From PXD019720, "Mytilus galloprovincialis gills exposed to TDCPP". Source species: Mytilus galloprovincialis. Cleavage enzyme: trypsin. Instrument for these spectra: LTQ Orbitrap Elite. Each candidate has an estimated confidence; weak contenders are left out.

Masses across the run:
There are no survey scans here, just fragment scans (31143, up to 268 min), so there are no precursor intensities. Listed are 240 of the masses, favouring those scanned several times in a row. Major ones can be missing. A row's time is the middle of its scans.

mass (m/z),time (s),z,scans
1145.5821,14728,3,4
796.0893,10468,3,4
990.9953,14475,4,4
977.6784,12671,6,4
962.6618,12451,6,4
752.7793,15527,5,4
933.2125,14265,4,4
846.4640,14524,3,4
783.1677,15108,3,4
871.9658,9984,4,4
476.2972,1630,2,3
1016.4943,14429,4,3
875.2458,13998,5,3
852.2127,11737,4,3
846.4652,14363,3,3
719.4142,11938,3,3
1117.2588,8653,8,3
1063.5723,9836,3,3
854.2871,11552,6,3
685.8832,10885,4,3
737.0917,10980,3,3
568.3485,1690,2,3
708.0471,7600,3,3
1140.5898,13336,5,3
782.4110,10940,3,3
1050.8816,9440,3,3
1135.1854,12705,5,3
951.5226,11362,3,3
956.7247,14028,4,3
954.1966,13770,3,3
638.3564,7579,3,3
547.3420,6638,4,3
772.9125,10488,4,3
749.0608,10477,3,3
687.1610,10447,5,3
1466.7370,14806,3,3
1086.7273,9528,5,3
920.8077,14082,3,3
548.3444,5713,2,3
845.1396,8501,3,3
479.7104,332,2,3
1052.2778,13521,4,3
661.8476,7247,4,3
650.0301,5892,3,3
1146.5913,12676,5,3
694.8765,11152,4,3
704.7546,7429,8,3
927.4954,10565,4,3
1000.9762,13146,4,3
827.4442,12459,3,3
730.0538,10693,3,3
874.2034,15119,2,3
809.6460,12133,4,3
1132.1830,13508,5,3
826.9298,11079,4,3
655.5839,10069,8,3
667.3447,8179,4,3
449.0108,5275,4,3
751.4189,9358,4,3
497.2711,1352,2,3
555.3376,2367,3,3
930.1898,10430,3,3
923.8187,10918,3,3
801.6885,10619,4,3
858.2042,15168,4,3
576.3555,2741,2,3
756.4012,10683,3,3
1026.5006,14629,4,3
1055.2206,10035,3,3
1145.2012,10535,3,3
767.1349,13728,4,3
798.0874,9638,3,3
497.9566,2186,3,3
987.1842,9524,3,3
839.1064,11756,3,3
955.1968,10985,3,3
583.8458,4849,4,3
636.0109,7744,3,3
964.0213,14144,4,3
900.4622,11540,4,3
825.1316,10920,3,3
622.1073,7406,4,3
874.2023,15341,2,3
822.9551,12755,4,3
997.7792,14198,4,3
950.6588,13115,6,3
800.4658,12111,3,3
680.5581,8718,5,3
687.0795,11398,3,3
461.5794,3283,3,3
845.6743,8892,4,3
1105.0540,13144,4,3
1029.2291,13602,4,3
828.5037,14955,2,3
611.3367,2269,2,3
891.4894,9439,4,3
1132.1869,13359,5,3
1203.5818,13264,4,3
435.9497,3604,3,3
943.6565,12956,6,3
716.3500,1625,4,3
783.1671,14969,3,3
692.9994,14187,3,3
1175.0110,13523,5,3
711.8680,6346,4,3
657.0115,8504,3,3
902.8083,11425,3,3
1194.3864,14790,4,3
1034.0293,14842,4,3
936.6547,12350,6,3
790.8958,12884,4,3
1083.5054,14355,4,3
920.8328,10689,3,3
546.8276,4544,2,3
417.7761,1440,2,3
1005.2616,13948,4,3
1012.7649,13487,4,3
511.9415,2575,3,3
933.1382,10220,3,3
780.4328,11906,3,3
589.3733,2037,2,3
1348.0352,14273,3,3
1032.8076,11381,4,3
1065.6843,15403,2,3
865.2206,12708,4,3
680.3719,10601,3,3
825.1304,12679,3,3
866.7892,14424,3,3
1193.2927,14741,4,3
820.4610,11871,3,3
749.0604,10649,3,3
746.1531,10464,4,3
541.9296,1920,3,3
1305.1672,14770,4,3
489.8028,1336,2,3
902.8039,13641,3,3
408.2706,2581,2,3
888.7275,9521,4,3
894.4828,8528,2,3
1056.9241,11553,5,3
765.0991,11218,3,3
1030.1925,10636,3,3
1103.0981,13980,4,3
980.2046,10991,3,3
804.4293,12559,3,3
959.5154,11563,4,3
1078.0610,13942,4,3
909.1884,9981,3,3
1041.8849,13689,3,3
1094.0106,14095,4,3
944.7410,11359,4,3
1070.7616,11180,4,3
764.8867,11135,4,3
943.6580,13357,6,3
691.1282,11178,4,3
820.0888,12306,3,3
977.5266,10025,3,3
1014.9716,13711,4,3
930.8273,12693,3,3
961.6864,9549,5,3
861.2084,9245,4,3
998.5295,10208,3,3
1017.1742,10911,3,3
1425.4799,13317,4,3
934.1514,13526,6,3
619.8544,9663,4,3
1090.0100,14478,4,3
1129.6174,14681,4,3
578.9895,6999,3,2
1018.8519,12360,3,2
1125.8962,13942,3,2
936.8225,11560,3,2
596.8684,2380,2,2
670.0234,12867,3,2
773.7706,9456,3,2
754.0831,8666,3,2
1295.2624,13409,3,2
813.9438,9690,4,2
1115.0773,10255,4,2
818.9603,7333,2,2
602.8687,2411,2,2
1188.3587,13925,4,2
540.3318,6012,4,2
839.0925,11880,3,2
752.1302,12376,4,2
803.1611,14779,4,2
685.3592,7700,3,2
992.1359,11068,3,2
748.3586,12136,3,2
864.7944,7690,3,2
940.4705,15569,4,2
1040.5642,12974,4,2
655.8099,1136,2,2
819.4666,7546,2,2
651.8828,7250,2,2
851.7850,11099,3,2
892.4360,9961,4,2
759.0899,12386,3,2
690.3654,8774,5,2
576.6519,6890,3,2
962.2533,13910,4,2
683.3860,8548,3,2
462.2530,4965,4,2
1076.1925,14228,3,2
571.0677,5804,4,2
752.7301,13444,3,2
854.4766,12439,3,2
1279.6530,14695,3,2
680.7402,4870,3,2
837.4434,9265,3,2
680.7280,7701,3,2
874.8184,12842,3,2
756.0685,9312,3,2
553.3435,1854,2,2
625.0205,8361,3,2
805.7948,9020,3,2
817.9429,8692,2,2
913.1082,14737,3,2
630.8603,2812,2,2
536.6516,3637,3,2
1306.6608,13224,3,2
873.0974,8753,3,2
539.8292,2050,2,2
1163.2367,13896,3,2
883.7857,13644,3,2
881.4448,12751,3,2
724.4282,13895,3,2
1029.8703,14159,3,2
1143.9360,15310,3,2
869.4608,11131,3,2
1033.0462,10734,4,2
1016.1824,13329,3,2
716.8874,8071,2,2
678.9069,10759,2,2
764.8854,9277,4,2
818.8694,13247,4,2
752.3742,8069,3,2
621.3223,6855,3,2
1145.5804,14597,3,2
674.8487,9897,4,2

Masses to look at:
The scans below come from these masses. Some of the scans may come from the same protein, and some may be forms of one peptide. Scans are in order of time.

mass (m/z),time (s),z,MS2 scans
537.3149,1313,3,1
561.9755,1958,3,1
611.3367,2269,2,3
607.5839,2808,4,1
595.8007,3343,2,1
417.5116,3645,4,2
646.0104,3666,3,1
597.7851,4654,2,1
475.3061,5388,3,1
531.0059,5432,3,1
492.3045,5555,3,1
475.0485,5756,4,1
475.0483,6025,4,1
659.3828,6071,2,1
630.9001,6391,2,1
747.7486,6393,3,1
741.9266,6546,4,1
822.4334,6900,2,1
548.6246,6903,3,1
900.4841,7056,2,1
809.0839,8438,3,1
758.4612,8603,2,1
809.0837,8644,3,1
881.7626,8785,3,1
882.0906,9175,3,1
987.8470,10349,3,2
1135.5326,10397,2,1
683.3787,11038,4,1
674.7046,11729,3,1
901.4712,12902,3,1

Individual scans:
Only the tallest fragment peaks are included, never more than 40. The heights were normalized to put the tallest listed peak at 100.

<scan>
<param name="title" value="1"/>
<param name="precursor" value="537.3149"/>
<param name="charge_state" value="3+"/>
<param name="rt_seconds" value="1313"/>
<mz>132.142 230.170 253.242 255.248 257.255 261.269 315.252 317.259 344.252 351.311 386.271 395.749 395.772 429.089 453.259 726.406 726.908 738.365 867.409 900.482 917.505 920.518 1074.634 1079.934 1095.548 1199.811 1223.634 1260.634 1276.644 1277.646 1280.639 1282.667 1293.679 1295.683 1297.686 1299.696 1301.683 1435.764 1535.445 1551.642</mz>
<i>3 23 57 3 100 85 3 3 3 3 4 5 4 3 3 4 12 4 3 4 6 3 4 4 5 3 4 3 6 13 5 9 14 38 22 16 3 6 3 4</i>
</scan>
Identified fragments: y4+ = 738.365 | y5+ +E = 867.409 | b1+ +[+229.1629]-R = 386.271 | b5+ = 1074.634 | intact tag = 230.170
Candidate: [+229.1629]-RK[+229.1629]ESDC[+57.0215]K[+229.1629] (strong, 85%)
From: Uncharacterized protein (MGAL_10B067132, A0A8B6CJ24)

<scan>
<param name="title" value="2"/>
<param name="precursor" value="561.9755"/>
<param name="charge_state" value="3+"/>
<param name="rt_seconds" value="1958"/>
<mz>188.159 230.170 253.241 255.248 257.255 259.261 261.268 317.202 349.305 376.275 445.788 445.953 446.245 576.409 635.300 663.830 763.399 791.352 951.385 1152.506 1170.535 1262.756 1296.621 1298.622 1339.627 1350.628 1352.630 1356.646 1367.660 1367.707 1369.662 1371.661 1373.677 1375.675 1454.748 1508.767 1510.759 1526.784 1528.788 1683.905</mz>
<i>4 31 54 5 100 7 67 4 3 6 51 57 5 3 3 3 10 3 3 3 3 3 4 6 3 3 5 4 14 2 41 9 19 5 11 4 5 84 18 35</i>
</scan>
Identified fragments: y1+ +K[+229.1629] = 376.275 | y7+ = 1367.707 | b1+ +[+229.1629]-S = 317.202 | b2+ +E = 446.245 | b5+ +GC[+57.0215]Q = 791.352 | b6+ +C[+57.0215] = 951.385 | parent+ = 1683.905 | intact tag = 230.170
Candidate: [+229.1629]-SEGC[+57.0215]QC[+57.0215]K[+229.1629]K[+229.1629] (strong, 90%)
From: Uncharacterized protein (MGAL_10B067132, A0A8B6CJ24)

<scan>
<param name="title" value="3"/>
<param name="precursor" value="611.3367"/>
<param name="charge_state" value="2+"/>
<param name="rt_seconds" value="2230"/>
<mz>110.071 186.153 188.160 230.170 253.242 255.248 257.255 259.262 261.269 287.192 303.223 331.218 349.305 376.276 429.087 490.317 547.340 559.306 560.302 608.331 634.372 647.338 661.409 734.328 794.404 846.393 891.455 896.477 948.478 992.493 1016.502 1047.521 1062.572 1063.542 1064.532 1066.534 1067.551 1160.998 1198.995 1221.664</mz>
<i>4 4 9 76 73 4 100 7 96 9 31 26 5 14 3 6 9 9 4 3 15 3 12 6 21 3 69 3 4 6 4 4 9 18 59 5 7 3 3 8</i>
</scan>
Identified fragments: y1+ +K[+229.1629] = 376.276 | y2+ +N = 490.317 | y3+ +G = 547.340 | y4+ +S = 634.372 | y5+ +C[+57.0215] = 794.404 | y6+ +P = 891.455 | b1+ +[+229.1629]-T = 331.218 | b6+ = 846.393 | a1+ = 303.223 | a3+ = 560.302 | parent+ = 1221.664 | intact tag = 230.170
Candidate: [+229.1629]-TPC[+57.0215]SGNK[+229.1629] (very strong, 99%)
From: Uncharacterized protein (MGAL_10B067132, A0A8B6CJ24)

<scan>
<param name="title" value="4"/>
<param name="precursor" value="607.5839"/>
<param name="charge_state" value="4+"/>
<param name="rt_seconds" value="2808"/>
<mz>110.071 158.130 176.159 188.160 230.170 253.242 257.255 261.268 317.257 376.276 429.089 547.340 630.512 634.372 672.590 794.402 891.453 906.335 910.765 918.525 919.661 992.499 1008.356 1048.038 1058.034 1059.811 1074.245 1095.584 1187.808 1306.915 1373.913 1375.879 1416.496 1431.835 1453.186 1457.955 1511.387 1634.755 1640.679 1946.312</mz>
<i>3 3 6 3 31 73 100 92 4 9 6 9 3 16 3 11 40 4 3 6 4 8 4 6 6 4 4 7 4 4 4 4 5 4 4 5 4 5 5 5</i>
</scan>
Against scan 3, this peptide measures about 1205.65 Da heavier. Shared peaks include that scan's y1+, y3+, y4+, y5+ and y6+.
Identified fragments: y1+ +K[+229.1629] = 376.276 | y3+ +GN = 547.340 | y4+ +S = 634.372 | y5+ +C[+57.0215] = 794.402 | y6+ +P = 891.453 | y7+ +T = 992.499 | b4+ = 918.525 | intact tag = 230.170
Candidate: [+229.1629]-K[+229.1629]ESDC[+57.0215]K[+229.1629]TPC[+57.0215]SGNK[+229.1629] (very strong, 99%)
From: Uncharacterized protein (MGAL_10B067132, A0A8B6CJ24)

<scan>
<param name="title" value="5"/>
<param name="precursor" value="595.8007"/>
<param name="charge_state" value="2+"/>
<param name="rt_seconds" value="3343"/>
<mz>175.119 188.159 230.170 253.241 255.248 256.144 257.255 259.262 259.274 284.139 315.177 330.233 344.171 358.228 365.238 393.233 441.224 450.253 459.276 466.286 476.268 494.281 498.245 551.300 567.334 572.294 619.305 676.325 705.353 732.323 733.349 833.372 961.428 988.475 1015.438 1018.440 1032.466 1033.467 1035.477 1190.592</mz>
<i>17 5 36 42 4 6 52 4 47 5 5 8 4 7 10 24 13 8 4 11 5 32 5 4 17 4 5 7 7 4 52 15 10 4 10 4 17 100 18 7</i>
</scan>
Identified fragments: y1+ +R = 175.119 | y5+ = 572.294 | y6+ +C[+57.0215] = 732.323 | y7+ +T = 833.372 | b1+ +[+229.1629]-Q = 358.228 | b2+ +T = 459.276 | b3+ +C[+57.0215] = 619.305 | b4+ +G = 676.325 | b5+ +G = 733.349 | y2-NH3+ = 344.171 | y3-NH3+ = 441.224 | y4-NH3+ = 498.245 | a1+ = 330.233 | a5+ = 705.353 | parent+ = 1190.592 | intact tag = 230.170
Candidate: [+229.1629]-QTC[+57.0215]GGPWR (very strong, 99%)
From: Uncharacterized protein (MGAL_10B067132, A0A8B6CJ24)

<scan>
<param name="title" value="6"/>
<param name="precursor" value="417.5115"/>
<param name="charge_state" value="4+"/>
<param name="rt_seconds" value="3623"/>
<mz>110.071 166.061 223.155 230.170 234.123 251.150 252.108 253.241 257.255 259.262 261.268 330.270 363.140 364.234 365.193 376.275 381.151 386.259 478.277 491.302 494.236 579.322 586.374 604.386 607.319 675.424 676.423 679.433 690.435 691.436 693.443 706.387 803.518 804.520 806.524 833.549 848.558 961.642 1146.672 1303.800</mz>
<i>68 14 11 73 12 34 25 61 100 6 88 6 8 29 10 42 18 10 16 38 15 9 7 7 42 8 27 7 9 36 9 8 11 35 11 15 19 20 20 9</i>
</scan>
Identified fragments: y1+ +K[+229.1629] = 376.275 | y2+ +D = 491.302 | y3+ +K[+229.1629] = 848.558 | y4+ +L = 961.642 | y7+ +NEV = 1303.800 | b3+ +ILH = 364.234 | b4+ +N = 478.277 | b5+ +E = 607.319 | b6+ +V = 706.387 | y6-H2O++ = 586.374 | a5+ = 579.322 | HNE-H2O internal = 363.140 | LHN internal = 365.193 | HNE internal = 381.151 | LHNE internal = 494.236 | imm. H = 110.071 | intact tag = 230.170
Candidate: ILHNEVLK[+229.1629]DK[+229.1629] (strong, 95%)
From: a variant or close relative of Uncharacterized protein (MGAL_10B067132, A0A8B6CJ24)

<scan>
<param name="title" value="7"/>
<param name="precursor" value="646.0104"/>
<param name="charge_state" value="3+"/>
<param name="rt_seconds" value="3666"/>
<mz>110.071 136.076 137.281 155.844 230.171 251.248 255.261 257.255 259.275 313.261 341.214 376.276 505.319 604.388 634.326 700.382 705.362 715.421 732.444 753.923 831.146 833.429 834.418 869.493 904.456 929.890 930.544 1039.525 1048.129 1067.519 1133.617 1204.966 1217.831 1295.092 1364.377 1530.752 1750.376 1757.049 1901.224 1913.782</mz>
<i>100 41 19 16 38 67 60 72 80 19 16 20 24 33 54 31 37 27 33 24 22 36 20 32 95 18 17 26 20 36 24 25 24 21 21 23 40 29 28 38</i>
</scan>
Identified fragments: y1+ +K[+229.1629] = 376.276 | y2+ +E = 505.319 | y3+ +V = 604.388 | y4+ +Q = 732.444 | b4+ = 634.326 | b5+ +A = 705.362 | b6+ +Q = 833.429 | b7+ +A = 904.456 | b8+ +Y = 1067.519 | y4-NH3+ = 715.421 | a8+ = 1039.525 | imm. H = 110.071 | imm. Y = 136.076 | intact tag = 230.171
Candidate: [+229.1629]-STTDAQAYHQVEK[+229.1629] (very strong, 99%)
From: RING-type domain-containing protein (MGAL_10B080764, A0A8B6FL78)

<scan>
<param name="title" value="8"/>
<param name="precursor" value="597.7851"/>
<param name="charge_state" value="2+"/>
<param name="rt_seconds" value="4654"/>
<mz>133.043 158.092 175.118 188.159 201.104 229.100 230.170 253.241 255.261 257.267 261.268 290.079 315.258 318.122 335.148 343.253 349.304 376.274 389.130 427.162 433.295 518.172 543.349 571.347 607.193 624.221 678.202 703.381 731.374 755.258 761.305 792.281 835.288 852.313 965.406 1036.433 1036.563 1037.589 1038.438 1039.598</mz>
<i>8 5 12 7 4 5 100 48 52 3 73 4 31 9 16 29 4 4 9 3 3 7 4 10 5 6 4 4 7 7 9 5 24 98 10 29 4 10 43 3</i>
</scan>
Identified fragments: y1+ +R = 175.118 | y2+ +C[+57.0215] = 335.148 | y4+ +C[+57.0215]E = 624.221 | y5+ +M = 755.258 | y6+ +P = 852.313 | b1+ +[+229.1629]-I = 343.253 | b3+ +PM = 571.347 | b4+ +C[+57.0215] = 731.374 | y1-NH3+ = 158.092 | y2-NH3+ = 318.122 | y4-NH3+ = 607.193 | y6-NH3+ = 835.288 | a1+ = 315.258 | a3+ = 543.349 | a4+ = 703.381 | PMC[+57.0215] internal = 389.130 | PMC[+57.0215]E internal = 518.172 | PMC[+57.0215]EC[+57.0215] internal = 678.202 | imm. C(cam) = 133.043 | intact tag = 230.170
Candidate: [+229.1629]-IPMC[+57.0215]EC[+57.0215]R (very strong, 99%)
From: Uncharacterized protein (MGAL_10B067132, A0A8B6CJ24)

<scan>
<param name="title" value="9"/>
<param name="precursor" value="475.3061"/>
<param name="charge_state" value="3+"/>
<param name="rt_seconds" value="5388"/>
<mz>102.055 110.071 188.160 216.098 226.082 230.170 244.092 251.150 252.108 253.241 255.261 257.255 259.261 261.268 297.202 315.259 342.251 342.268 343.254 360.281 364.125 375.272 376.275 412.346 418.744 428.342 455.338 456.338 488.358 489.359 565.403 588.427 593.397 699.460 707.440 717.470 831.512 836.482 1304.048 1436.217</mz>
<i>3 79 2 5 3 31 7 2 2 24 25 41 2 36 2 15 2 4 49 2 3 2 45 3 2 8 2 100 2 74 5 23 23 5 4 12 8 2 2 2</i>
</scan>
Identified fragments: y1+ +K[+229.1629] = 376.275 | y2+ +L = 489.359 | y3+ +V = 588.427 | y4+ +E = 717.470 | y5+ +N = 831.512 | b1+ +[+229.1629]-I = 343.254 | b2+ +L = 456.338 | b3+ +H = 593.397 | b3++ = 297.202 | b4+ +N = 707.440 | b5+ +E = 836.482 | b5++ = 418.744 | y4-H2O+ = 699.460 | a1+ = 315.259 | a2+ = 428.342 | a3+ = 565.403 | NE-CO internal = 216.098 | NE-H2O internal = 226.082 | NE internal = 244.092 | LH internal = 251.150 | HN internal = 252.108 | imm. E = 102.055 | imm. H = 110.071 | intact tag = 230.170
Candidate: [+229.1629]-ILHNEVLK[+229.1629] (very strong, 99%)
From: a variant or close relative of Uncharacterized protein (MGAL_10B067132, A0A8B6CJ24)

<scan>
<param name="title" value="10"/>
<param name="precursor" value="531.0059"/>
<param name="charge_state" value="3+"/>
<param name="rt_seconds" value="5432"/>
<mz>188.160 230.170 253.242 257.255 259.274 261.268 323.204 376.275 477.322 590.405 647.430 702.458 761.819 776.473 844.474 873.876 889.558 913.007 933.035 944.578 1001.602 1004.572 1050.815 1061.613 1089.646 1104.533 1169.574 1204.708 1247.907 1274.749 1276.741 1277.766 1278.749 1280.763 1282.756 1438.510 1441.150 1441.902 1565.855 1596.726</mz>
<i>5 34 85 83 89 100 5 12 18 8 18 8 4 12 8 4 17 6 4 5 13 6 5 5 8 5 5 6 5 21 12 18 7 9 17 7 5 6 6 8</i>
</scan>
Identified fragments: y1+ +K[+229.1629] = 376.275 | y2+ +T = 477.322 | y3+ +I = 590.405 | y4+ +G = 647.430 | y5+ +E = 776.473 | y6+ +L = 889.558 | y7+ +D = 1004.572 | b2+ +[+229.1629]-K[+229.1629]D = 702.458 | b4+ +LE = 944.578 | b5+ +G = 1001.602 | intact tag = 230.170
Candidate: [+229.1629]-K[+229.1629]DLEGITK[+229.1629] (very strong, 99%)
From: Uncharacterized protein (MGAL_10B066915, A0A8B6GLU9)

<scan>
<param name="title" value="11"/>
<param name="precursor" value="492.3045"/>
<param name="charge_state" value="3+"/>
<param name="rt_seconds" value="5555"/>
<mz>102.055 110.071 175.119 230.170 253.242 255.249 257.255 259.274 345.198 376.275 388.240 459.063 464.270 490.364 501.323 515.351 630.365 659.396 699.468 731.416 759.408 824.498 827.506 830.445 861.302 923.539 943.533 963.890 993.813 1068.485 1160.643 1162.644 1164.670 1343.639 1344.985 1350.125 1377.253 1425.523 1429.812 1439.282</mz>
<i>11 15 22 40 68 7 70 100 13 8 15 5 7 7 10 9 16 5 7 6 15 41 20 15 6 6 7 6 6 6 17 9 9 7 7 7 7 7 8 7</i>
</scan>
Identified fragments: y1+ +R = 175.119 | b2+ +[+229.1629]-SA = 388.240 | b3+ +L = 501.323 | b4+ +E = 630.365 | b5+ +E = 759.408 | b6+ +A = 830.445 | b7+ +L = 943.533 | y2-NH3+ = 515.351 | y4-NH3+ = 699.468 | a5+ = 731.416 | imm. E = 102.055 | intact tag = 230.170
Candidate: [+229.1629]-SALEEALK[+229.1629]R (very strong, 99%)
From: EF-hand domain-containing protein (MGAL_10B057750, A0A8B6FD99)

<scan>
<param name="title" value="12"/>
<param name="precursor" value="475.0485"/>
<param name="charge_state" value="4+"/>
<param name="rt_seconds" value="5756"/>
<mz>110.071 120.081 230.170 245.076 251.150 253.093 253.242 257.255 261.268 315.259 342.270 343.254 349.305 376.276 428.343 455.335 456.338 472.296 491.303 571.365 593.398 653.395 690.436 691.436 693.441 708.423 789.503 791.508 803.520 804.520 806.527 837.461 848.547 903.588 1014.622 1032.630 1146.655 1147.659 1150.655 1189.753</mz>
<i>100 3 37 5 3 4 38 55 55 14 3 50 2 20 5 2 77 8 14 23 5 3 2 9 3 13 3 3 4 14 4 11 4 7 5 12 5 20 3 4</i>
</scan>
Compared with scan 6, the neutral mass is about 230.15 Da heavier. Recurring here: that scan's y1+ and y2+. Shifted by that mass: scan 6's b4+ to 708.423, b5+ to 837.461.
Identified fragments: y1+ +K[+229.1629] = 376.276 | y2+ +D = 491.303 | y6+ = 1189.753 | b1+ +[+229.1629]-I = 343.254 | b2+ +L = 456.338 | b3+ +H = 593.398 | b4+ +N[+0.9840] = 708.423 | b5+ +E = 837.461 | a1+ = 315.259 | a2+ = 428.343 | N[+0.9840]E internal = 245.076 | LH internal = 251.150 | HN[+0.9840] internal = 253.093 | imm. H = 110.071 | intact tag = 230.170
Candidate: [+229.1629]-ILHN[+0.9840]EVLK[+229.1629]DK[+229.1629] (very strong, 99%)
From: a variant or close relative of Uncharacterized protein (MGAL_10B067132, A0A8B6CJ24)

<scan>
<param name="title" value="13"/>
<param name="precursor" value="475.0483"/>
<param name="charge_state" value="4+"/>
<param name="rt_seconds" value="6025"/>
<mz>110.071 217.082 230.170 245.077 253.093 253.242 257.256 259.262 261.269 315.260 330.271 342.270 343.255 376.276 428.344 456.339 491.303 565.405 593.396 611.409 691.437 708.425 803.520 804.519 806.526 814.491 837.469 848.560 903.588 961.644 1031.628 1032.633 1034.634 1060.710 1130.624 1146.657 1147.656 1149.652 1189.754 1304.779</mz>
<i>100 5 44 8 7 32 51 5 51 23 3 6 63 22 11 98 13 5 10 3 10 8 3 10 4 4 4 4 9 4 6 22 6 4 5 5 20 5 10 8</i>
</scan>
Same precursor as scan 12, but 4 min later. Shared peaks include that scan's b1+, b2+, b3+, b4+, b5+, y1+, y2+ and y6+.
Identified fragments: y1+ +K[+229.1629] = 376.276 | y2+ +D = 491.303 | y3+ +K[+229.1629] = 848.560 | y4+ +L = 961.644 | y5+ +V = 1060.710 | y6+ +E = 1189.754 | y7+ +N[+0.9840] = 1304.779 | b1+ +[+229.1629]-I = 343.255 | b2+ +L = 456.339 | b3+ +H = 593.396 | b4+ +N[+0.9840] = 708.425 | b5+ +E = 837.469 | a1+ = 315.260 | a2+ = 428.344 | a3+ = 565.405 | N[+0.9840]E-CO internal = 217.082 | N[+0.9840]E internal = 245.077 | HN[+0.9840] internal = 253.093 | imm. H = 110.071 | intact tag = 230.170
Candidate: [+229.1629]-ILHN[+0.9840]EVLK[+229.1629]DK[+229.1629] (very strong, 99%)
From: a variant or close relative of Uncharacterized protein (MGAL_10B067132, A0A8B6CJ24)

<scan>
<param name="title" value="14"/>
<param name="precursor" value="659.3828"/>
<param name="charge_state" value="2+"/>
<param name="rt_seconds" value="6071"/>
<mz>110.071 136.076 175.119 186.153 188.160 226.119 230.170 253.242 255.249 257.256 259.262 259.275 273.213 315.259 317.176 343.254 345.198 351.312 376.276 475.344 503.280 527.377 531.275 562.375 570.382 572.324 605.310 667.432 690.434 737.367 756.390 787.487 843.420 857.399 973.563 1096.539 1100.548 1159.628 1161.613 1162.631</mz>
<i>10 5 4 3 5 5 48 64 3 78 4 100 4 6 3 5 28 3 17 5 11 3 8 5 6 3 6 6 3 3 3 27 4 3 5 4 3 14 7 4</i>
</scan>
Identified fragments: y1+ +K[+229.1629] = 376.276 | y2+ +V = 475.344 | y3+ +S = 562.375 | y4+ +Q = 690.434 | y5+ +P = 787.487 | y6+ +W = 973.563 | b1+ +[+229.1629]-D = 345.198 | b2+ +W = 531.275 | b4+ +PQ = 756.390 | b5+ +S = 843.420 | a2+ = 503.280 | intact tag = 230.170
Candidate: [+229.1629]-DWPQSVK[+229.1629] (very strong, 99%)
From: Protein glucosyltransferase (MGAL_10B071040, A0A8B6G5B1)

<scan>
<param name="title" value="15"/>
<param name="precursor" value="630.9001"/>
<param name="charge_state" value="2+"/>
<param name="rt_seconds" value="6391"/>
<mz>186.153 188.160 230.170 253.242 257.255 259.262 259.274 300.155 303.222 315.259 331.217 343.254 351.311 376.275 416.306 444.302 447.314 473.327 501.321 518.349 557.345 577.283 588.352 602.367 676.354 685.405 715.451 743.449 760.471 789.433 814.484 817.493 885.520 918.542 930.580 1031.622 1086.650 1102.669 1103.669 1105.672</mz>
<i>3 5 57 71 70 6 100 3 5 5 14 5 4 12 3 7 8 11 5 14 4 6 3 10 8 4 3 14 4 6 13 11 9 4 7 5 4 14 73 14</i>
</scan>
Identified fragments: y1+ +K[+229.1629] = 376.275 | y2+ +A = 447.314 | y3+ +A = 518.349 | y5+ +EL = 760.471 | y6+ +G = 817.493 | y7+ +L = 930.580 | b1+ +[+229.1629]-T = 331.217 | b2+ +L = 444.302 | b3+ +G = 501.321 | b5+ +EL = 743.449 | b6+ +A = 814.484 | b7+ +A = 885.520 | a1+ = 303.222 | a2+ = 416.306 | a3+ = 473.327 | a5+ = 715.451 | LGE internal = 300.155 | intact tag = 230.170
Candidate: [+229.1629]-TLGELAAK[+229.1629] (very strong, 99%)
From: 26S proteasome regulatory subunit RPN3 (MGAL_10B088474, A0A8B6GHX0)

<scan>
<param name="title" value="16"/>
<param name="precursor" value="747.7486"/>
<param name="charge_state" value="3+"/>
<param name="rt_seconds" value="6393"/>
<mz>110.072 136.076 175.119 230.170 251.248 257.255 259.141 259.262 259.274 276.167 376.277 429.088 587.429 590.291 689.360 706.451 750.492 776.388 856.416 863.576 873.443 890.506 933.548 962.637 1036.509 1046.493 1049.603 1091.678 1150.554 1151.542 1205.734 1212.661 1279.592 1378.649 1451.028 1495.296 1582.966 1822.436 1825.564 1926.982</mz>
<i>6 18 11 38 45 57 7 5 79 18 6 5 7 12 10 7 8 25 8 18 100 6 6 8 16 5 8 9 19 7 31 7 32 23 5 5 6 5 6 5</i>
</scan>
Identified fragments: y1+ +R = 175.119 | y2+ +T = 276.167 | y5+ +NAE = 590.291 | y6+ +V = 689.360 | y7+ +S = 776.388 | y8+ +P = 873.443 | y9+ +Y = 1036.509 | y10+ +N = 1150.554 | y11+ +E = 1279.592 | y12+ +V = 1378.649 | b1+ +[+229.1629]-K[+229.1629] = 587.429 | b2+ +Y = 750.492 | b3+ +L = 863.576 | b4+ +V = 962.637 | b5+ +E = 1091.678 | b6+ +N = 1205.734 | y2-NH3+ = 259.141 | y8-NH3+ = 856.416 | imm. Y = 136.076 | intact tag = 230.170
Candidate: [+229.1629]-K[+229.1629]YLVENYPSVNAETR (very strong, 99%)
From: H15 domain-containing protein (MGAL_10B093804, A0A8B6DHD7)

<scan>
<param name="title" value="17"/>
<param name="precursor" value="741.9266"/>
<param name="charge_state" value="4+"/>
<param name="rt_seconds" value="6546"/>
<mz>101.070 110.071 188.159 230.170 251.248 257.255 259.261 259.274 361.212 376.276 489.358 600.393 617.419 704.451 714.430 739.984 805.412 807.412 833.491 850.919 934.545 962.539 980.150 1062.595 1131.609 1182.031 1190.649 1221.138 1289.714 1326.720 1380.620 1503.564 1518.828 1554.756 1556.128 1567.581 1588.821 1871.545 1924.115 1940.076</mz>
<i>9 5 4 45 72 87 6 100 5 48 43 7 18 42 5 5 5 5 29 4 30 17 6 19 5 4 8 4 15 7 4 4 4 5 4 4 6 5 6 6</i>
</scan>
Identified fragments: y1+ +K[+229.1629] = 376.276 | y2+ +L = 489.358 | y3+ +Q = 617.419 | y4+ +S = 704.451 | y5+ +E = 833.491 | y6+ +T = 934.545 | y7+ +Q = 1062.595 | y8+ +Q = 1190.649 | y9+ +V = 1289.714 | b1+ +[+229.1629]-M = 361.212 | b4+ +K[+229.1629]ED = 962.539 | y3-NH3+ = 600.393 | DQLK[+229.1629] internal = 714.430 | imm. Q = 101.070 | intact tag = 230.170
Candidate: [+229.1629]-MK[+229.1629]EDQLK[+229.1629]DVQQTESQLK[+229.1629] (very strong, 99%)
From: Uncharacterized protein (MGAL_10B066915, A0A8B6GLU9)

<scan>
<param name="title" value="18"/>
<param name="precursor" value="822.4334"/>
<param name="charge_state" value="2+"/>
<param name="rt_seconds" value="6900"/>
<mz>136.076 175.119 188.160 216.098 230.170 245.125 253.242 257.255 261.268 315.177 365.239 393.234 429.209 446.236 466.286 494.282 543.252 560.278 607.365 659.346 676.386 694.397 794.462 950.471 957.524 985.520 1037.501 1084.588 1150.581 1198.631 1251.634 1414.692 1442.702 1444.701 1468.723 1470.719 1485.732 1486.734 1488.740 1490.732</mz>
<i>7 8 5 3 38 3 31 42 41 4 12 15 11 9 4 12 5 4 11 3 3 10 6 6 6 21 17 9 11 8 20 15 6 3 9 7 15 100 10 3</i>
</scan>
Identified fragments: y1+ +R = 175.119 | y4+ +PSS = 446.236 | y5+ +N = 560.278 | y6+ +V = 659.346 | y8+ +QY = 950.471 | y9+ +S = 1037.501 | y10+ +L = 1150.581 | y11+ +T = 1251.634 | b1+ +[+229.1629]-Y = 393.234 | b2+ +T = 494.282 | b3+ +L = 607.365 | b4+ +S = 694.397 | b6+ +QY = 985.520 | b7+ +V = 1084.588 | b8+ +N = 1198.631 | y2-NH3+ = 245.125 | y4-NH3+ = 429.209 | y5-NH3+ = 543.252 | b4-H2O+ = 676.386 | a1+ = 365.239 | a2+ = 466.286 | a6+ = 957.524 | imm. Y = 136.076 | intact tag = 230.170
Candidate: [+229.1629]-YTLSQYVNPSSR (very strong, 99%)
From: Uncharacterized protein (MGAL_10B067132, A0A8B6CJ24)

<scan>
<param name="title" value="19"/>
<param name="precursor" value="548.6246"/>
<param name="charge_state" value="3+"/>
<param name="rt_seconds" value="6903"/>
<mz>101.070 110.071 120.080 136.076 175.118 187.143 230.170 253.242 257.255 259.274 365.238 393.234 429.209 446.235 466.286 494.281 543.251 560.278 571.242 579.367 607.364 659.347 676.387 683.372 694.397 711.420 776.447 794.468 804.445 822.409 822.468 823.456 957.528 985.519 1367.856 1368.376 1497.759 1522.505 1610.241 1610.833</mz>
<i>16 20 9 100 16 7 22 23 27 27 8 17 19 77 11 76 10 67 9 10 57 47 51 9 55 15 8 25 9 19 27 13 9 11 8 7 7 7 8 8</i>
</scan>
Same neutral mass as scan 18, in a different charge state and at about the same time. The peaks in common include that scan's b2+, b3+, b4+, b6+, y1+, y4+, y5+ and y6+.
Identified fragments: y1+ +R = 175.118 | y4+ +PSS = 446.235 | y5+ +N = 560.278 | y6+ +V = 659.347 | y7+ +Y = 822.409 | b1+ +[+229.1629]-Y = 393.234 | b2+ +T = 494.281 | b3+ +L = 607.364 | b4+ +S = 694.397 | b6+ +QY = 985.519 | y4-NH3+ = 429.209 | y5-NH3+ = 543.251 | b4-H2O+ = 676.387 | b5-H2O+ = 804.445 | a1+ = 365.238 | a2+ = 466.286 | a3+ = 579.367 | a6+ = 957.528 | imm. Q = 101.070 | imm. Y = 136.076 | intact tag = 230.170
Candidate: [+229.1629]-YTLSQYVNPSSR (very strong, 99%)
From: Uncharacterized protein (MGAL_10B067132, A0A8B6CJ24)

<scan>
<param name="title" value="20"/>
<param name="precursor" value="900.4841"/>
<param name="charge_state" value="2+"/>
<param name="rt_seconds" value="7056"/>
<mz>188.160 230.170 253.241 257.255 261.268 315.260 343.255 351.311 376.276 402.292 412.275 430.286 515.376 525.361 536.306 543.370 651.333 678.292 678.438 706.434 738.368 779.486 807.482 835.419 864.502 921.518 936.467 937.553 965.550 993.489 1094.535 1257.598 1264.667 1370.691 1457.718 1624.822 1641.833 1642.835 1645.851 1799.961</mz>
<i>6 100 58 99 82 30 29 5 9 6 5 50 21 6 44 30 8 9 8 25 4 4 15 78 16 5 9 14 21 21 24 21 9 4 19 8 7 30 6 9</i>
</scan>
Identified fragments: y1+ +K[+229.1629] = 376.276 | y2+ +C[+57.0215] = 536.306 | y3+ +D = 651.333 | y4+ +S = 738.368 | y5+ +P = 835.419 | y6+ +T = 936.467 | y7+ +G = 993.489 | y8+ +T = 1094.535 | y9+ +Y = 1257.598 | y10+ +I = 1370.691 | y11+ +S = 1457.718 | b1+ +[+229.1629]-I = 343.255 | b2+ +S = 430.286 | b3+ +I = 543.370 | b4+ +Y = 706.434 | b5+ +T = 807.482 | b6+ +G = 864.502 | b7+ +T = 965.550 | b10+ +PSD = 1264.667 | b2-H2O+ = 412.275 | b3-H2O+ = 525.361 | a1+ = 315.260 | a2+ = 402.292 | a3+ = 515.376 | a4+ = 678.438 | a5+ = 779.486 | a7+ = 937.553 | parent+ = 1799.961 | intact tag = 230.170
Candidate: [+229.1629]-ISIYTGTPSDC[+57.0215]K[+229.1629] (very strong, 99%)
From: Uncharacterized protein (MGAL_10B067132, A0A8B6CJ24)

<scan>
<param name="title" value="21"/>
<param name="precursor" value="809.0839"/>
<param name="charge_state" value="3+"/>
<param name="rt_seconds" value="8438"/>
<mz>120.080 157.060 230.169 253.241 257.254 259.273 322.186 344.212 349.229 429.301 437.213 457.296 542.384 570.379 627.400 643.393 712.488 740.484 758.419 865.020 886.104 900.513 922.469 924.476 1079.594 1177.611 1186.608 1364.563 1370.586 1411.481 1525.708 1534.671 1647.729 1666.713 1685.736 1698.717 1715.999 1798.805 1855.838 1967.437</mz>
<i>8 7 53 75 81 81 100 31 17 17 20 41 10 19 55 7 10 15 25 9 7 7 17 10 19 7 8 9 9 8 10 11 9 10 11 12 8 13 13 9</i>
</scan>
Identified fragments: y2+ +FR = 322.186 | y3+ +D = 437.213 | y7+ = 1079.594 | y11+ = 1525.708 | y12+ +C[+57.0215] = 1685.736 | b1+ +[+229.1629]-N = 344.212 | b2+ +L = 457.296 | b3+ +I = 570.379 | b4+ +G = 627.400 | b5+ +L = 740.484 | b6+ +C[+57.0215] = 900.513 | a2+ = 429.301 | a3+ = 542.384 | a5+ = 712.488 | N[+0.9840]GIK[+229.1629] internal = 643.393 | imm. F = 120.080 | intact tag = 230.169
Candidate: [+229.1629]-NLIGLC[+57.0215]GNC[+57.0215]N[+0.9840]GIK[+229.1629]DDFR (strong, 95%)
From: Uncharacterized protein (MGAL_10B067132, A0A8B6CJ24)

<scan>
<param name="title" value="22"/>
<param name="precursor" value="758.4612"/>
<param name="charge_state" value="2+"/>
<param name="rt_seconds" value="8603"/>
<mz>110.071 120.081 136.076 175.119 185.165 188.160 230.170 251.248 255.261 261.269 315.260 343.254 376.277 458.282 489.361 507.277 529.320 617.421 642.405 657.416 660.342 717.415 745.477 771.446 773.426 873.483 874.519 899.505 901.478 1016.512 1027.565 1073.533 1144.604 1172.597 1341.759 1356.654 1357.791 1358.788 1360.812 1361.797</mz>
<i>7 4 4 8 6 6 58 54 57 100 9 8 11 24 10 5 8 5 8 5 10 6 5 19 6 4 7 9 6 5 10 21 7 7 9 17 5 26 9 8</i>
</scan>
Identified fragments: y1+ +K[+229.1629] = 376.277 | y2+ +L = 489.361 | y3+ +Q = 617.421 | y4+ +Q = 745.477 | y5+ +E = 874.519 | b1+ +[+229.1629]-I = 343.254 | b2+ +D = 458.282 | b3+ +A = 529.320 | b4+ +L = 642.405 | b5+ +E = 771.446 | b6+ +Q = 899.505 | b7+ +Q = 1027.565 | a1+ = 315.260 | intact tag = 230.170
Candidate: [+229.1629]-IDALEQQLK[+229.1629] (very strong, 99%)
From: Tropomyosin (MGAL_10B038529, A0A8B6F9E9)

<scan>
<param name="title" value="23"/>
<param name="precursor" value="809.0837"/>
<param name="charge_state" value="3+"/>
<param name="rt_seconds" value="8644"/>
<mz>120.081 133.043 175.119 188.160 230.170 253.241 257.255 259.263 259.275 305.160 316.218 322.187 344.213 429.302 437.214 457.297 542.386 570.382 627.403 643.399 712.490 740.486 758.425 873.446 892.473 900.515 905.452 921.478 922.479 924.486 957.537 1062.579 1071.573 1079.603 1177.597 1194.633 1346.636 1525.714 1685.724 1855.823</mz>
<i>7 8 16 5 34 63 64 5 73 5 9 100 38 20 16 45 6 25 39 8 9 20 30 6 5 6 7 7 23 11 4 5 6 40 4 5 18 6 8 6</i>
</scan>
The same precursor as scan 21, but 3 min later. Recurring here: scan 21's b3+, b4+, b5+, b6+, y2+, y3+, y7+ and y11+.
Identified fragments: y1+ +R = 175.119 | y2+ +F = 322.187 | y3+ +D = 437.214 | y7+ = 1079.603 | y8+ +N[+0.9840] = 1194.633 | y11+ +GNC[+57.0215] = 1525.714 | b1+ +[+229.1629]-N = 344.213 | b2+ +L = 457.297 | b3+ +I = 570.382 | b4+ +G = 627.403 | b5+ +L = 740.486 | b6+ +C[+57.0215] = 900.515 | b7+ +G = 957.537 | b8+ +N = 1071.573 | b10+ +C[+57.0215]N[+0.9840] = 1346.636 | y2-NH3+ = 305.160 | y5-NH3+ = 892.473 | y7-NH3+ = 1062.579 | y8-NH3+ = 1177.597 | a1+ = 316.218 | a2+ = 429.302 | a3+ = 542.386 | a5+ = 712.490 | N[+0.9840]GIK[+229.1629] internal = 643.399 | imm. F = 120.081 | imm. C(cam) = 133.043 | intact tag = 230.170
Candidate: [+229.1629]-NLIGLC[+57.0215]GNC[+57.0215]N[+0.9840]GIK[+229.1629]DDFR (very strong, 99%)
From: Uncharacterized protein (MGAL_10B067132, A0A8B6CJ24)

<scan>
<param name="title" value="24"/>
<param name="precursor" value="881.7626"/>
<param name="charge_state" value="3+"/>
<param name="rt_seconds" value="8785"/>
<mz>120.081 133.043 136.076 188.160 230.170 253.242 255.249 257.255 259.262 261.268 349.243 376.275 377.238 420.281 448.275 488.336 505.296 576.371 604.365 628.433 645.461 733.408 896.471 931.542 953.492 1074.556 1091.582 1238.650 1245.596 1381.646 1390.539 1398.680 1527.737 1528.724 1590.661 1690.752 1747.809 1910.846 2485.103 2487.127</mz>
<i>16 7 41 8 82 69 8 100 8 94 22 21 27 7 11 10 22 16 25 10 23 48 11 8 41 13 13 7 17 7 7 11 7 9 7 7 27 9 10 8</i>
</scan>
Identified fragments: y1+ +K[+229.1629] = 376.275 | y3+ +LR = 645.461 | y7+ = 1091.582 | y8+ +F = 1238.650 | y9+ +C[+57.0215] = 1398.680 | y10+ +E = 1527.737 | y12+ +GY = 1747.809 | b1+ +[+229.1629]-F = 377.238 | b2+ +A = 448.275 | b3+ +G = 505.296 | b4+ +V = 604.365 | b5+ +E = 733.408 | b6+ +Y = 896.471 | b7+ +G = 953.492 | b9+ +YE = 1245.596 | y3-NH3+ = 628.433 | y7-NH3+ = 1074.556 | y9-NH3+ = 1381.646 | a1+ = 349.243 | a2+ = 420.281 | a4+ = 576.371 | imm. F = 120.081 | imm. C(cam) = 133.043 | imm. Y = 136.076 | intact tag = 230.170
Candidate: [+229.1629]-FAGVEYGYEC[+57.0215]FC[+57.0215]GNDLRK[+229.1629] (very strong, 99%)
From: a variant or close relative of Uncharacterized protein (MGAL_10B067132, A0A8B6CJ24)

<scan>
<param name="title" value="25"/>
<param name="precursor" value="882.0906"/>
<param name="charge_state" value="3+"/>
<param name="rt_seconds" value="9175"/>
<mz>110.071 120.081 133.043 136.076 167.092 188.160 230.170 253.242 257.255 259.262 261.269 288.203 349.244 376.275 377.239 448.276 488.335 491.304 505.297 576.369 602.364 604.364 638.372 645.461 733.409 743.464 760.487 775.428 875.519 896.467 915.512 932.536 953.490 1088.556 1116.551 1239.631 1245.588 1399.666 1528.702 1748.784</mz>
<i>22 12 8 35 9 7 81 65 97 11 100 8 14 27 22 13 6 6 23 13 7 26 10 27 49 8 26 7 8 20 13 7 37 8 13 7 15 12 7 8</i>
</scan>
Relative to scan 24, the neutral mass is about 0.98 Da heavier. The peaks in common include that scan's b3+, b4+, b5+, b6+, b7+, b9+, y1+ and y3+. Shifted by that mass: that scan's y8+ to 1239.631, y9+ to 1399.666, y10+ to 1528.702, y12+ to 1748.784.
Identified fragments: y1+ +K[+229.1629] = 376.275 | y3+ +LR = 645.461 | y4+ +D = 760.487 | y5+ +N[+0.9840] = 875.519 | y6+ +G = 932.536 | y8+ +FC[+57.0215] = 1239.631 | y9+ +C[+57.0215] = 1399.666 | y10+ +E = 1528.702 | y12+ +GY = 1748.784 | b1+ +[+229.1629]-F = 377.239 | b2+ +A = 448.276 | b3+ +G = 505.297 | b4+ +V = 604.364 | b5+ +E = 733.409 | b6+ +Y = 896.467 | b7+ +G = 953.490 | b8+ +Y = 1116.551 | b9+ +E = 1245.588 | y4-NH3+ = 743.464 | y6-NH3+ = 915.512 | a1+ = 349.244 | a4+ = 576.369 | a8+ = 1088.556 | imm. F = 120.081 | imm. C(cam) = 133.043 | imm. Y = 136.076 | intact tag = 230.170
Candidate: [+229.1629]-FAGVEYGYEC[+57.0215]FC[+57.0215]GN[+0.9840]DLRK[+229.1629] (very strong, 98%)
From: a variant or close relative of Uncharacterized protein (MGAL_10B067132, A0A8B6CJ24)

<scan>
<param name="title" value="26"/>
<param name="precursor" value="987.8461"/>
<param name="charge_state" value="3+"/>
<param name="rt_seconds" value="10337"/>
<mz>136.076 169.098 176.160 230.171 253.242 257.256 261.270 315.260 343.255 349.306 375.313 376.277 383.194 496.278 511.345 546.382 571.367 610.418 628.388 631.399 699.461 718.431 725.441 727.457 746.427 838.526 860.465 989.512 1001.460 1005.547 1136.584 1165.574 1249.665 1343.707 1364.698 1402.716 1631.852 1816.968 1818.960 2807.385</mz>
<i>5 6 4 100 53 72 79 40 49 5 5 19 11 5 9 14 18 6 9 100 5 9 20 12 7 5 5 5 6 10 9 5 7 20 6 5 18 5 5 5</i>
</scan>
Identified fragments: y1+ +K[+229.1629] = 376.277 | y3+ +GI = 546.382 | y5+ +GD = 718.431 | b1+ +[+229.1629]-I = 343.255 | b3+ +LN[+0.9840] = 571.367 | b4+ +G = 628.388 | b5+ +V = 727.457 | b7+ +YD = 1005.547 | b8+ +C[+57.0215] = 1165.574 | a1+ = 315.260 | a5+ = 699.461 | imm. Y = 136.076 | intact tag = 230.171
Candidate: [+229.1629]-ILN[+0.9840]GVYDC[+57.0215]VC[+57.0215]EEGFK[+229.1629]GDGIK[+229.1629] (strong, 90%)
From: Uncharacterized protein (MGAL_10B067132, A0A8B6CJ24)

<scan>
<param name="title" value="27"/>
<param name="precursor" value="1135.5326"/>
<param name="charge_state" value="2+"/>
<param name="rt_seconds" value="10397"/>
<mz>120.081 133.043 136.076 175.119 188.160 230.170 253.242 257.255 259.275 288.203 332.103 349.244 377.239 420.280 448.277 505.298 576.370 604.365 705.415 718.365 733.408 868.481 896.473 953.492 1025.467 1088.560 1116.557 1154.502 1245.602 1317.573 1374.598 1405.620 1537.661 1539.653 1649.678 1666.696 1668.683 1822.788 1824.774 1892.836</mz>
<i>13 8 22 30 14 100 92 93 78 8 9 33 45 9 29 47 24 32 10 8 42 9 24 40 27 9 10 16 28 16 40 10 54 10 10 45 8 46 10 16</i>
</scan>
Identified fragments: y1+ +R = 175.119 | y2+ +L = 288.203 | y6+ = 718.365 | y8+ +C[+57.0215]F = 1025.467 | y9+ +E = 1154.502 | y10+ +Y = 1317.573 | y11+ +G = 1374.598 | y12+ +Y = 1537.661 | y13+ +E = 1666.696 | y15+ +GV = 1822.788 | b1+ +[+229.1629]-F = 377.239 | b2+ +A = 448.277 | b3+ +G = 505.298 | b4+ +V = 604.365 | b5+ +E = 733.408 | b6+ +Y = 896.473 | b7+ +G = 953.492 | b8+ +Y = 1116.557 | b9+ +E = 1245.602 | b10+ +C[+57.0215] = 1405.620 | y13-NH3+ = 1649.678 | a1+ = 349.244 | a2+ = 420.280 | a4+ = 576.370 | a5+ = 705.415 | a6+ = 868.481 | a8+ = 1088.560 | C[+57.0215]GN internal = 332.103 | imm. F = 120.081 | imm. C(cam) = 133.043 | imm. Y = 136.076 | intact tag = 230.170
Candidate: [+229.1629]-FAGVEYGYEC[+57.0215]FC[+57.0215]GNVLR (very strong, 99%)
From: Uncharacterized protein (MGAL_10B067132, A0A8B6CJ24)

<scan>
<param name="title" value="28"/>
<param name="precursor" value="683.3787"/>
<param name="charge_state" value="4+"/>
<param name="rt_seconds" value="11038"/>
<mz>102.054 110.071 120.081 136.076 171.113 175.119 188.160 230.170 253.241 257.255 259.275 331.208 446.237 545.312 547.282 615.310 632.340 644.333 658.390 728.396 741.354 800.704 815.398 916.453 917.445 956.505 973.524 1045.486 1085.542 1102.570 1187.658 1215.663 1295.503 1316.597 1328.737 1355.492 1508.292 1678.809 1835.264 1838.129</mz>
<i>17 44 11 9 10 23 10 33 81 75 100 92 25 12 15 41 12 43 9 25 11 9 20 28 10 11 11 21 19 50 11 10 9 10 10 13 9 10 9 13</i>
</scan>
Identified fragments: y1+ +R = 175.119 | y3+ +GV = 331.208 | y4+ +N[+0.9840] = 446.237 | y5+ +T = 547.282 | y6+ +P = 644.333 | y8+ +GN = 815.398 | y9+ +T = 916.453 | y10+ +E = 1045.486 | b3+ +[+229.1629]-MRD = 632.340 | b6+ +IVE = 973.524 | b7+ +E = 1102.570 | b8+ +I = 1215.663 | b9+ +L = 1328.737 | y7-NH3+ = 741.354 | b3-NH3+ = 615.310 | b4-NH3+ = 728.396 | b6-NH3+ = 956.505 | b7-NH3+ = 1085.542 | a8+ = 1187.658 | imm. E = 102.054 | intact tag = 230.170
Candidate: [+229.1629]-MRDIVEEILK[+229.1629]ETGNPTN[+0.9840]GVR (very strong, 99%)
From: H15 domain-containing protein (MGAL_10B093804, A0A8B6DHD7)

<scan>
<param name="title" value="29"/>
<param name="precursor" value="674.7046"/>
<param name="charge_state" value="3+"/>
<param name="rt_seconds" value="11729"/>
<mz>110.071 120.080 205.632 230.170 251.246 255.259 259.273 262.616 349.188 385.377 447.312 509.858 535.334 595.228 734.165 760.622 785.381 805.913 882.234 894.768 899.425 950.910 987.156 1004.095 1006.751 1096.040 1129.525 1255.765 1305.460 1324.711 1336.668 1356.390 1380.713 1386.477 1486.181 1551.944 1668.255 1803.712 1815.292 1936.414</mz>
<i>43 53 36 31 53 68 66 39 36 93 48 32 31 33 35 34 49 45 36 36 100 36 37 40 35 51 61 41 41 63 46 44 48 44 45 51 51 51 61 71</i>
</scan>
Identified fragments: y2+ +AK[+229.1629] = 447.312 | b5+ = 785.381 | b6+ +N = 899.425 | b8-H2O+ = 1129.525 | imm. F = 120.080 | intact tag = 230.170
Candidate: [+229.1629]-DPDEVNFTLMALAK[+229.1629] (very weak, 35%)
From: ubiquitinyl hydrolase 1 (MGAL_10B076172, A0A8B6BPP0), if the peptide is right

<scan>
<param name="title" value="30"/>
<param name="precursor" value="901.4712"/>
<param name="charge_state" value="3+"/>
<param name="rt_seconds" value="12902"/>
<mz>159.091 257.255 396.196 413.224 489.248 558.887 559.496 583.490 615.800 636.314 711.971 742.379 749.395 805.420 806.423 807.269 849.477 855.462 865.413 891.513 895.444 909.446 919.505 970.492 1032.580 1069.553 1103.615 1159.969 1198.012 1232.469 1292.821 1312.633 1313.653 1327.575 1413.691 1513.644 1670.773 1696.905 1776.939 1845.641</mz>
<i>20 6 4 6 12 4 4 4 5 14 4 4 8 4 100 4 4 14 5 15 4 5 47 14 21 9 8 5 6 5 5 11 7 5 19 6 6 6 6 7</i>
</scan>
Identified fragments: y3+ +HTR = 413.224 | y6+ +ETV = 742.379 | y7+ +L = 855.462 | y8+ +D = 970.492 | y9+ +V = 1069.553 | y11+ +NE = 1312.633 | y12+ +T = 1413.691 | y14+ +AW = 1670.773 | b3+ +[+229.1629]-GSD = 489.248 | b4+ +F = 636.314 | b5+ +L = 749.395 | b6+ +G = 806.423 | b7+ +I = 919.505 | b8+ +L = 1032.580 | b9+ +A = 1103.615 | y3-NH3+ = 396.196 | a7+ = 891.513 | parent-H2O+++ = 895.444 | imm. W = 159.091
Candidate: [+229.1629]-GSDFLGILAWTNEVDLETVHTR (very strong, 99%)
From: Uncharacterized protein (MGAL_10B077028, A0A8B6EEE8)

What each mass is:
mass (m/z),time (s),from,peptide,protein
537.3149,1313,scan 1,[+229.1629]-RK[+229.1629]ESDC[+57.0215]K[+229.1629],Uncharacterized protein (A0A8B6CJ24)
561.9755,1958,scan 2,[+229.1629]-SEGC[+57.0215]QC[+57.0215]K[+229.1629]K[+229.1629],Uncharacterized protein (A0A8B6CJ24)
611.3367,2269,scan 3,[+229.1629]-TPC[+57.0215]SGNK[+229.1629],Uncharacterized protein (A0A8B6CJ24)
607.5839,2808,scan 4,[+229.1629]-K[+229.1629]ESDC[+57.0215]K[+229.1629]TPC[+57.0215]SGNK[+229.1629],Uncharacterized protein (A0A8B6CJ24)
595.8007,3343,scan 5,[+229.1629]-QTC[+57.0215]GGPWR,Uncharacterized protein (A0A8B6CJ24)
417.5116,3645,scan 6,ILHNEVLK[+229.1629]DK[+229.1629],a variant or close relative of Uncharacterized protein (A0A8B6CJ24)
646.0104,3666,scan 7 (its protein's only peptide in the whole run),[+229.1629]-STTDAQAYHQVEK[+229.1629],RING-type domain-containing protein (A0A8B6FL78) (rests on one peptide)
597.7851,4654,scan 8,[+229.1629]-IPMC[+57.0215]EC[+57.0215]R,Uncharacterized protein (A0A8B6CJ24)
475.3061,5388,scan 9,[+229.1629]-ILHNEVLK[+229.1629],a variant or close relative of Uncharacterized protein (A0A8B6CJ24)
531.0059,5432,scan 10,[+229.1629]-K[+229.1629]DLEGITK[+229.1629],Uncharacterized protein (A0A8B6GLU9)
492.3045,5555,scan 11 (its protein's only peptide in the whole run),[+229.1629]-SALEEALK[+229.1629]R,EF-hand domain-containing protein (A0A8B6FD99) (rests on one peptide)
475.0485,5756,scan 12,[+229.1629]-ILHN[+0.9840]EVLK[+229.1629]DK[+229.1629],a variant or close relative of Uncharacterized protein (A0A8B6CJ24)
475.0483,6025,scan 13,[+229.1629]-ILHN[+0.9840]EVLK[+229.1629]DK[+229.1629],a variant or close relative of Uncharacterized protein (A0A8B6CJ24)
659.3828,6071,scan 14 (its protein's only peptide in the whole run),[+229.1629]-DWPQSVK[+229.1629],Protein glucosyltransferase (A0A8B6G5B1) (rests on one peptide)
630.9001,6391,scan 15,[+229.1629]-TLGELAAK[+229.1629],26S proteasome regulatory subunit RPN3 (A0A8B6GHX0)
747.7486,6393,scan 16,[+229.1629]-K[+229.1629]YLVENYPSVNAETR,H15 domain-containing protein (A0A8B6DHD7)
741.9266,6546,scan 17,[+229.1629]-MK[+229.1629]EDQLK[+229.1629]DVQQTESQLK[+229.1629],Uncharacterized protein (A0A8B6GLU9)
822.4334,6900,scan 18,[+229.1629]-YTLSQYVNPSSR,Uncharacterized protein (A0A8B6CJ24)
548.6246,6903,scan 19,[+229.1629]-YTLSQYVNPSSR,Uncharacterized protein (A0A8B6CJ24)
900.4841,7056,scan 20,[+229.1629]-ISIYTGTPSDC[+57.0215]K[+229.1629],Uncharacterized protein (A0A8B6CJ24)
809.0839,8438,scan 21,[+229.1629]-NLIGLC[+57.0215]GNC[+57.0215]N[+0.9840]GIK[+229.1629]DDFR,Uncharacterized protein (A0A8B6CJ24)
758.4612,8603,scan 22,[+229.1629]-IDALEQQLK[+229.1629],Tropomyosin (A0A8B6F9E9)
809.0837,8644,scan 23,[+229.1629]-NLIGLC[+57.0215]GNC[+57.0215]N[+0.9840]GIK[+229.1629]DDFR,Uncharacterized protein (A0A8B6CJ24)
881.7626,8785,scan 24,[+229.1629]-FAGVEYGYEC[+57.0215]FC[+57.0215]GNDLRK[+229.1629],a variant or close relative of Uncharacterized protein (A0A8B6CJ24)
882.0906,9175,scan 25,[+229.1629]-FAGVEYGYEC[+57.0215]FC[+57.0215]GN[+0.9840]DLRK[+229.1629],a variant or close relative of Uncharacterized protein (A0A8B6CJ24)
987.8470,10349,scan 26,[+229.1629]-ILN[+0.9840]GVYDC[+57.0215]VC[+57.0215]EEGFK[+229.1629]GDGIK[+229.1629],Uncharacterized protein (A0A8B6CJ24)
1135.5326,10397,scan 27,[+229.1629]-FAGVEYGYEC[+57.0215]FC[+57.0215]GNVLR,Uncharacterized protein (A0A8B6CJ24)
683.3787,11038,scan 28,[+229.1629]-MRDIVEEILK[+229.1629]ETGNPTN[+0.9840]GVR,H15 domain-containing protein (A0A8B6DHD7)
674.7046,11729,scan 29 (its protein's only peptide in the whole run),[+229.1629]-DPDEVNFTLMALAK[+229.1629] (only a guess),"ubiquitinyl hydrolase 1 (A0A8B6BPP0), if the peptide is right (rests on one peptide)"
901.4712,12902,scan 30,[+229.1629]-GSDFLGILAWTNEVDLETVHTR,Uncharacterized protein (A0A8B6EEE8)

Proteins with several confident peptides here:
- Scans 1, 2, 3, 4, 5, 6, 8, 9, 12, 13, 18, 19, 20, 21, 23, 24, 25, 26 and 27: 14 peptides of Uncharacterized protein (MGAL_10B067132, A0A8B6CJ24) or of its close relatives.
- Scans 10 and 17: 2 peptides of Uncharacterized protein (MGAL_10B066915, A0A8B6GLU9). These scans cover residues 35-51 and 110-117 of its 369 residues.
- Scans 16 and 28: 2 peptides of H15 domain-containing protein (MGAL_10B093804, A0A8B6DHD7). These scans cover residues 164-183 and 362-376 of its 534 residues.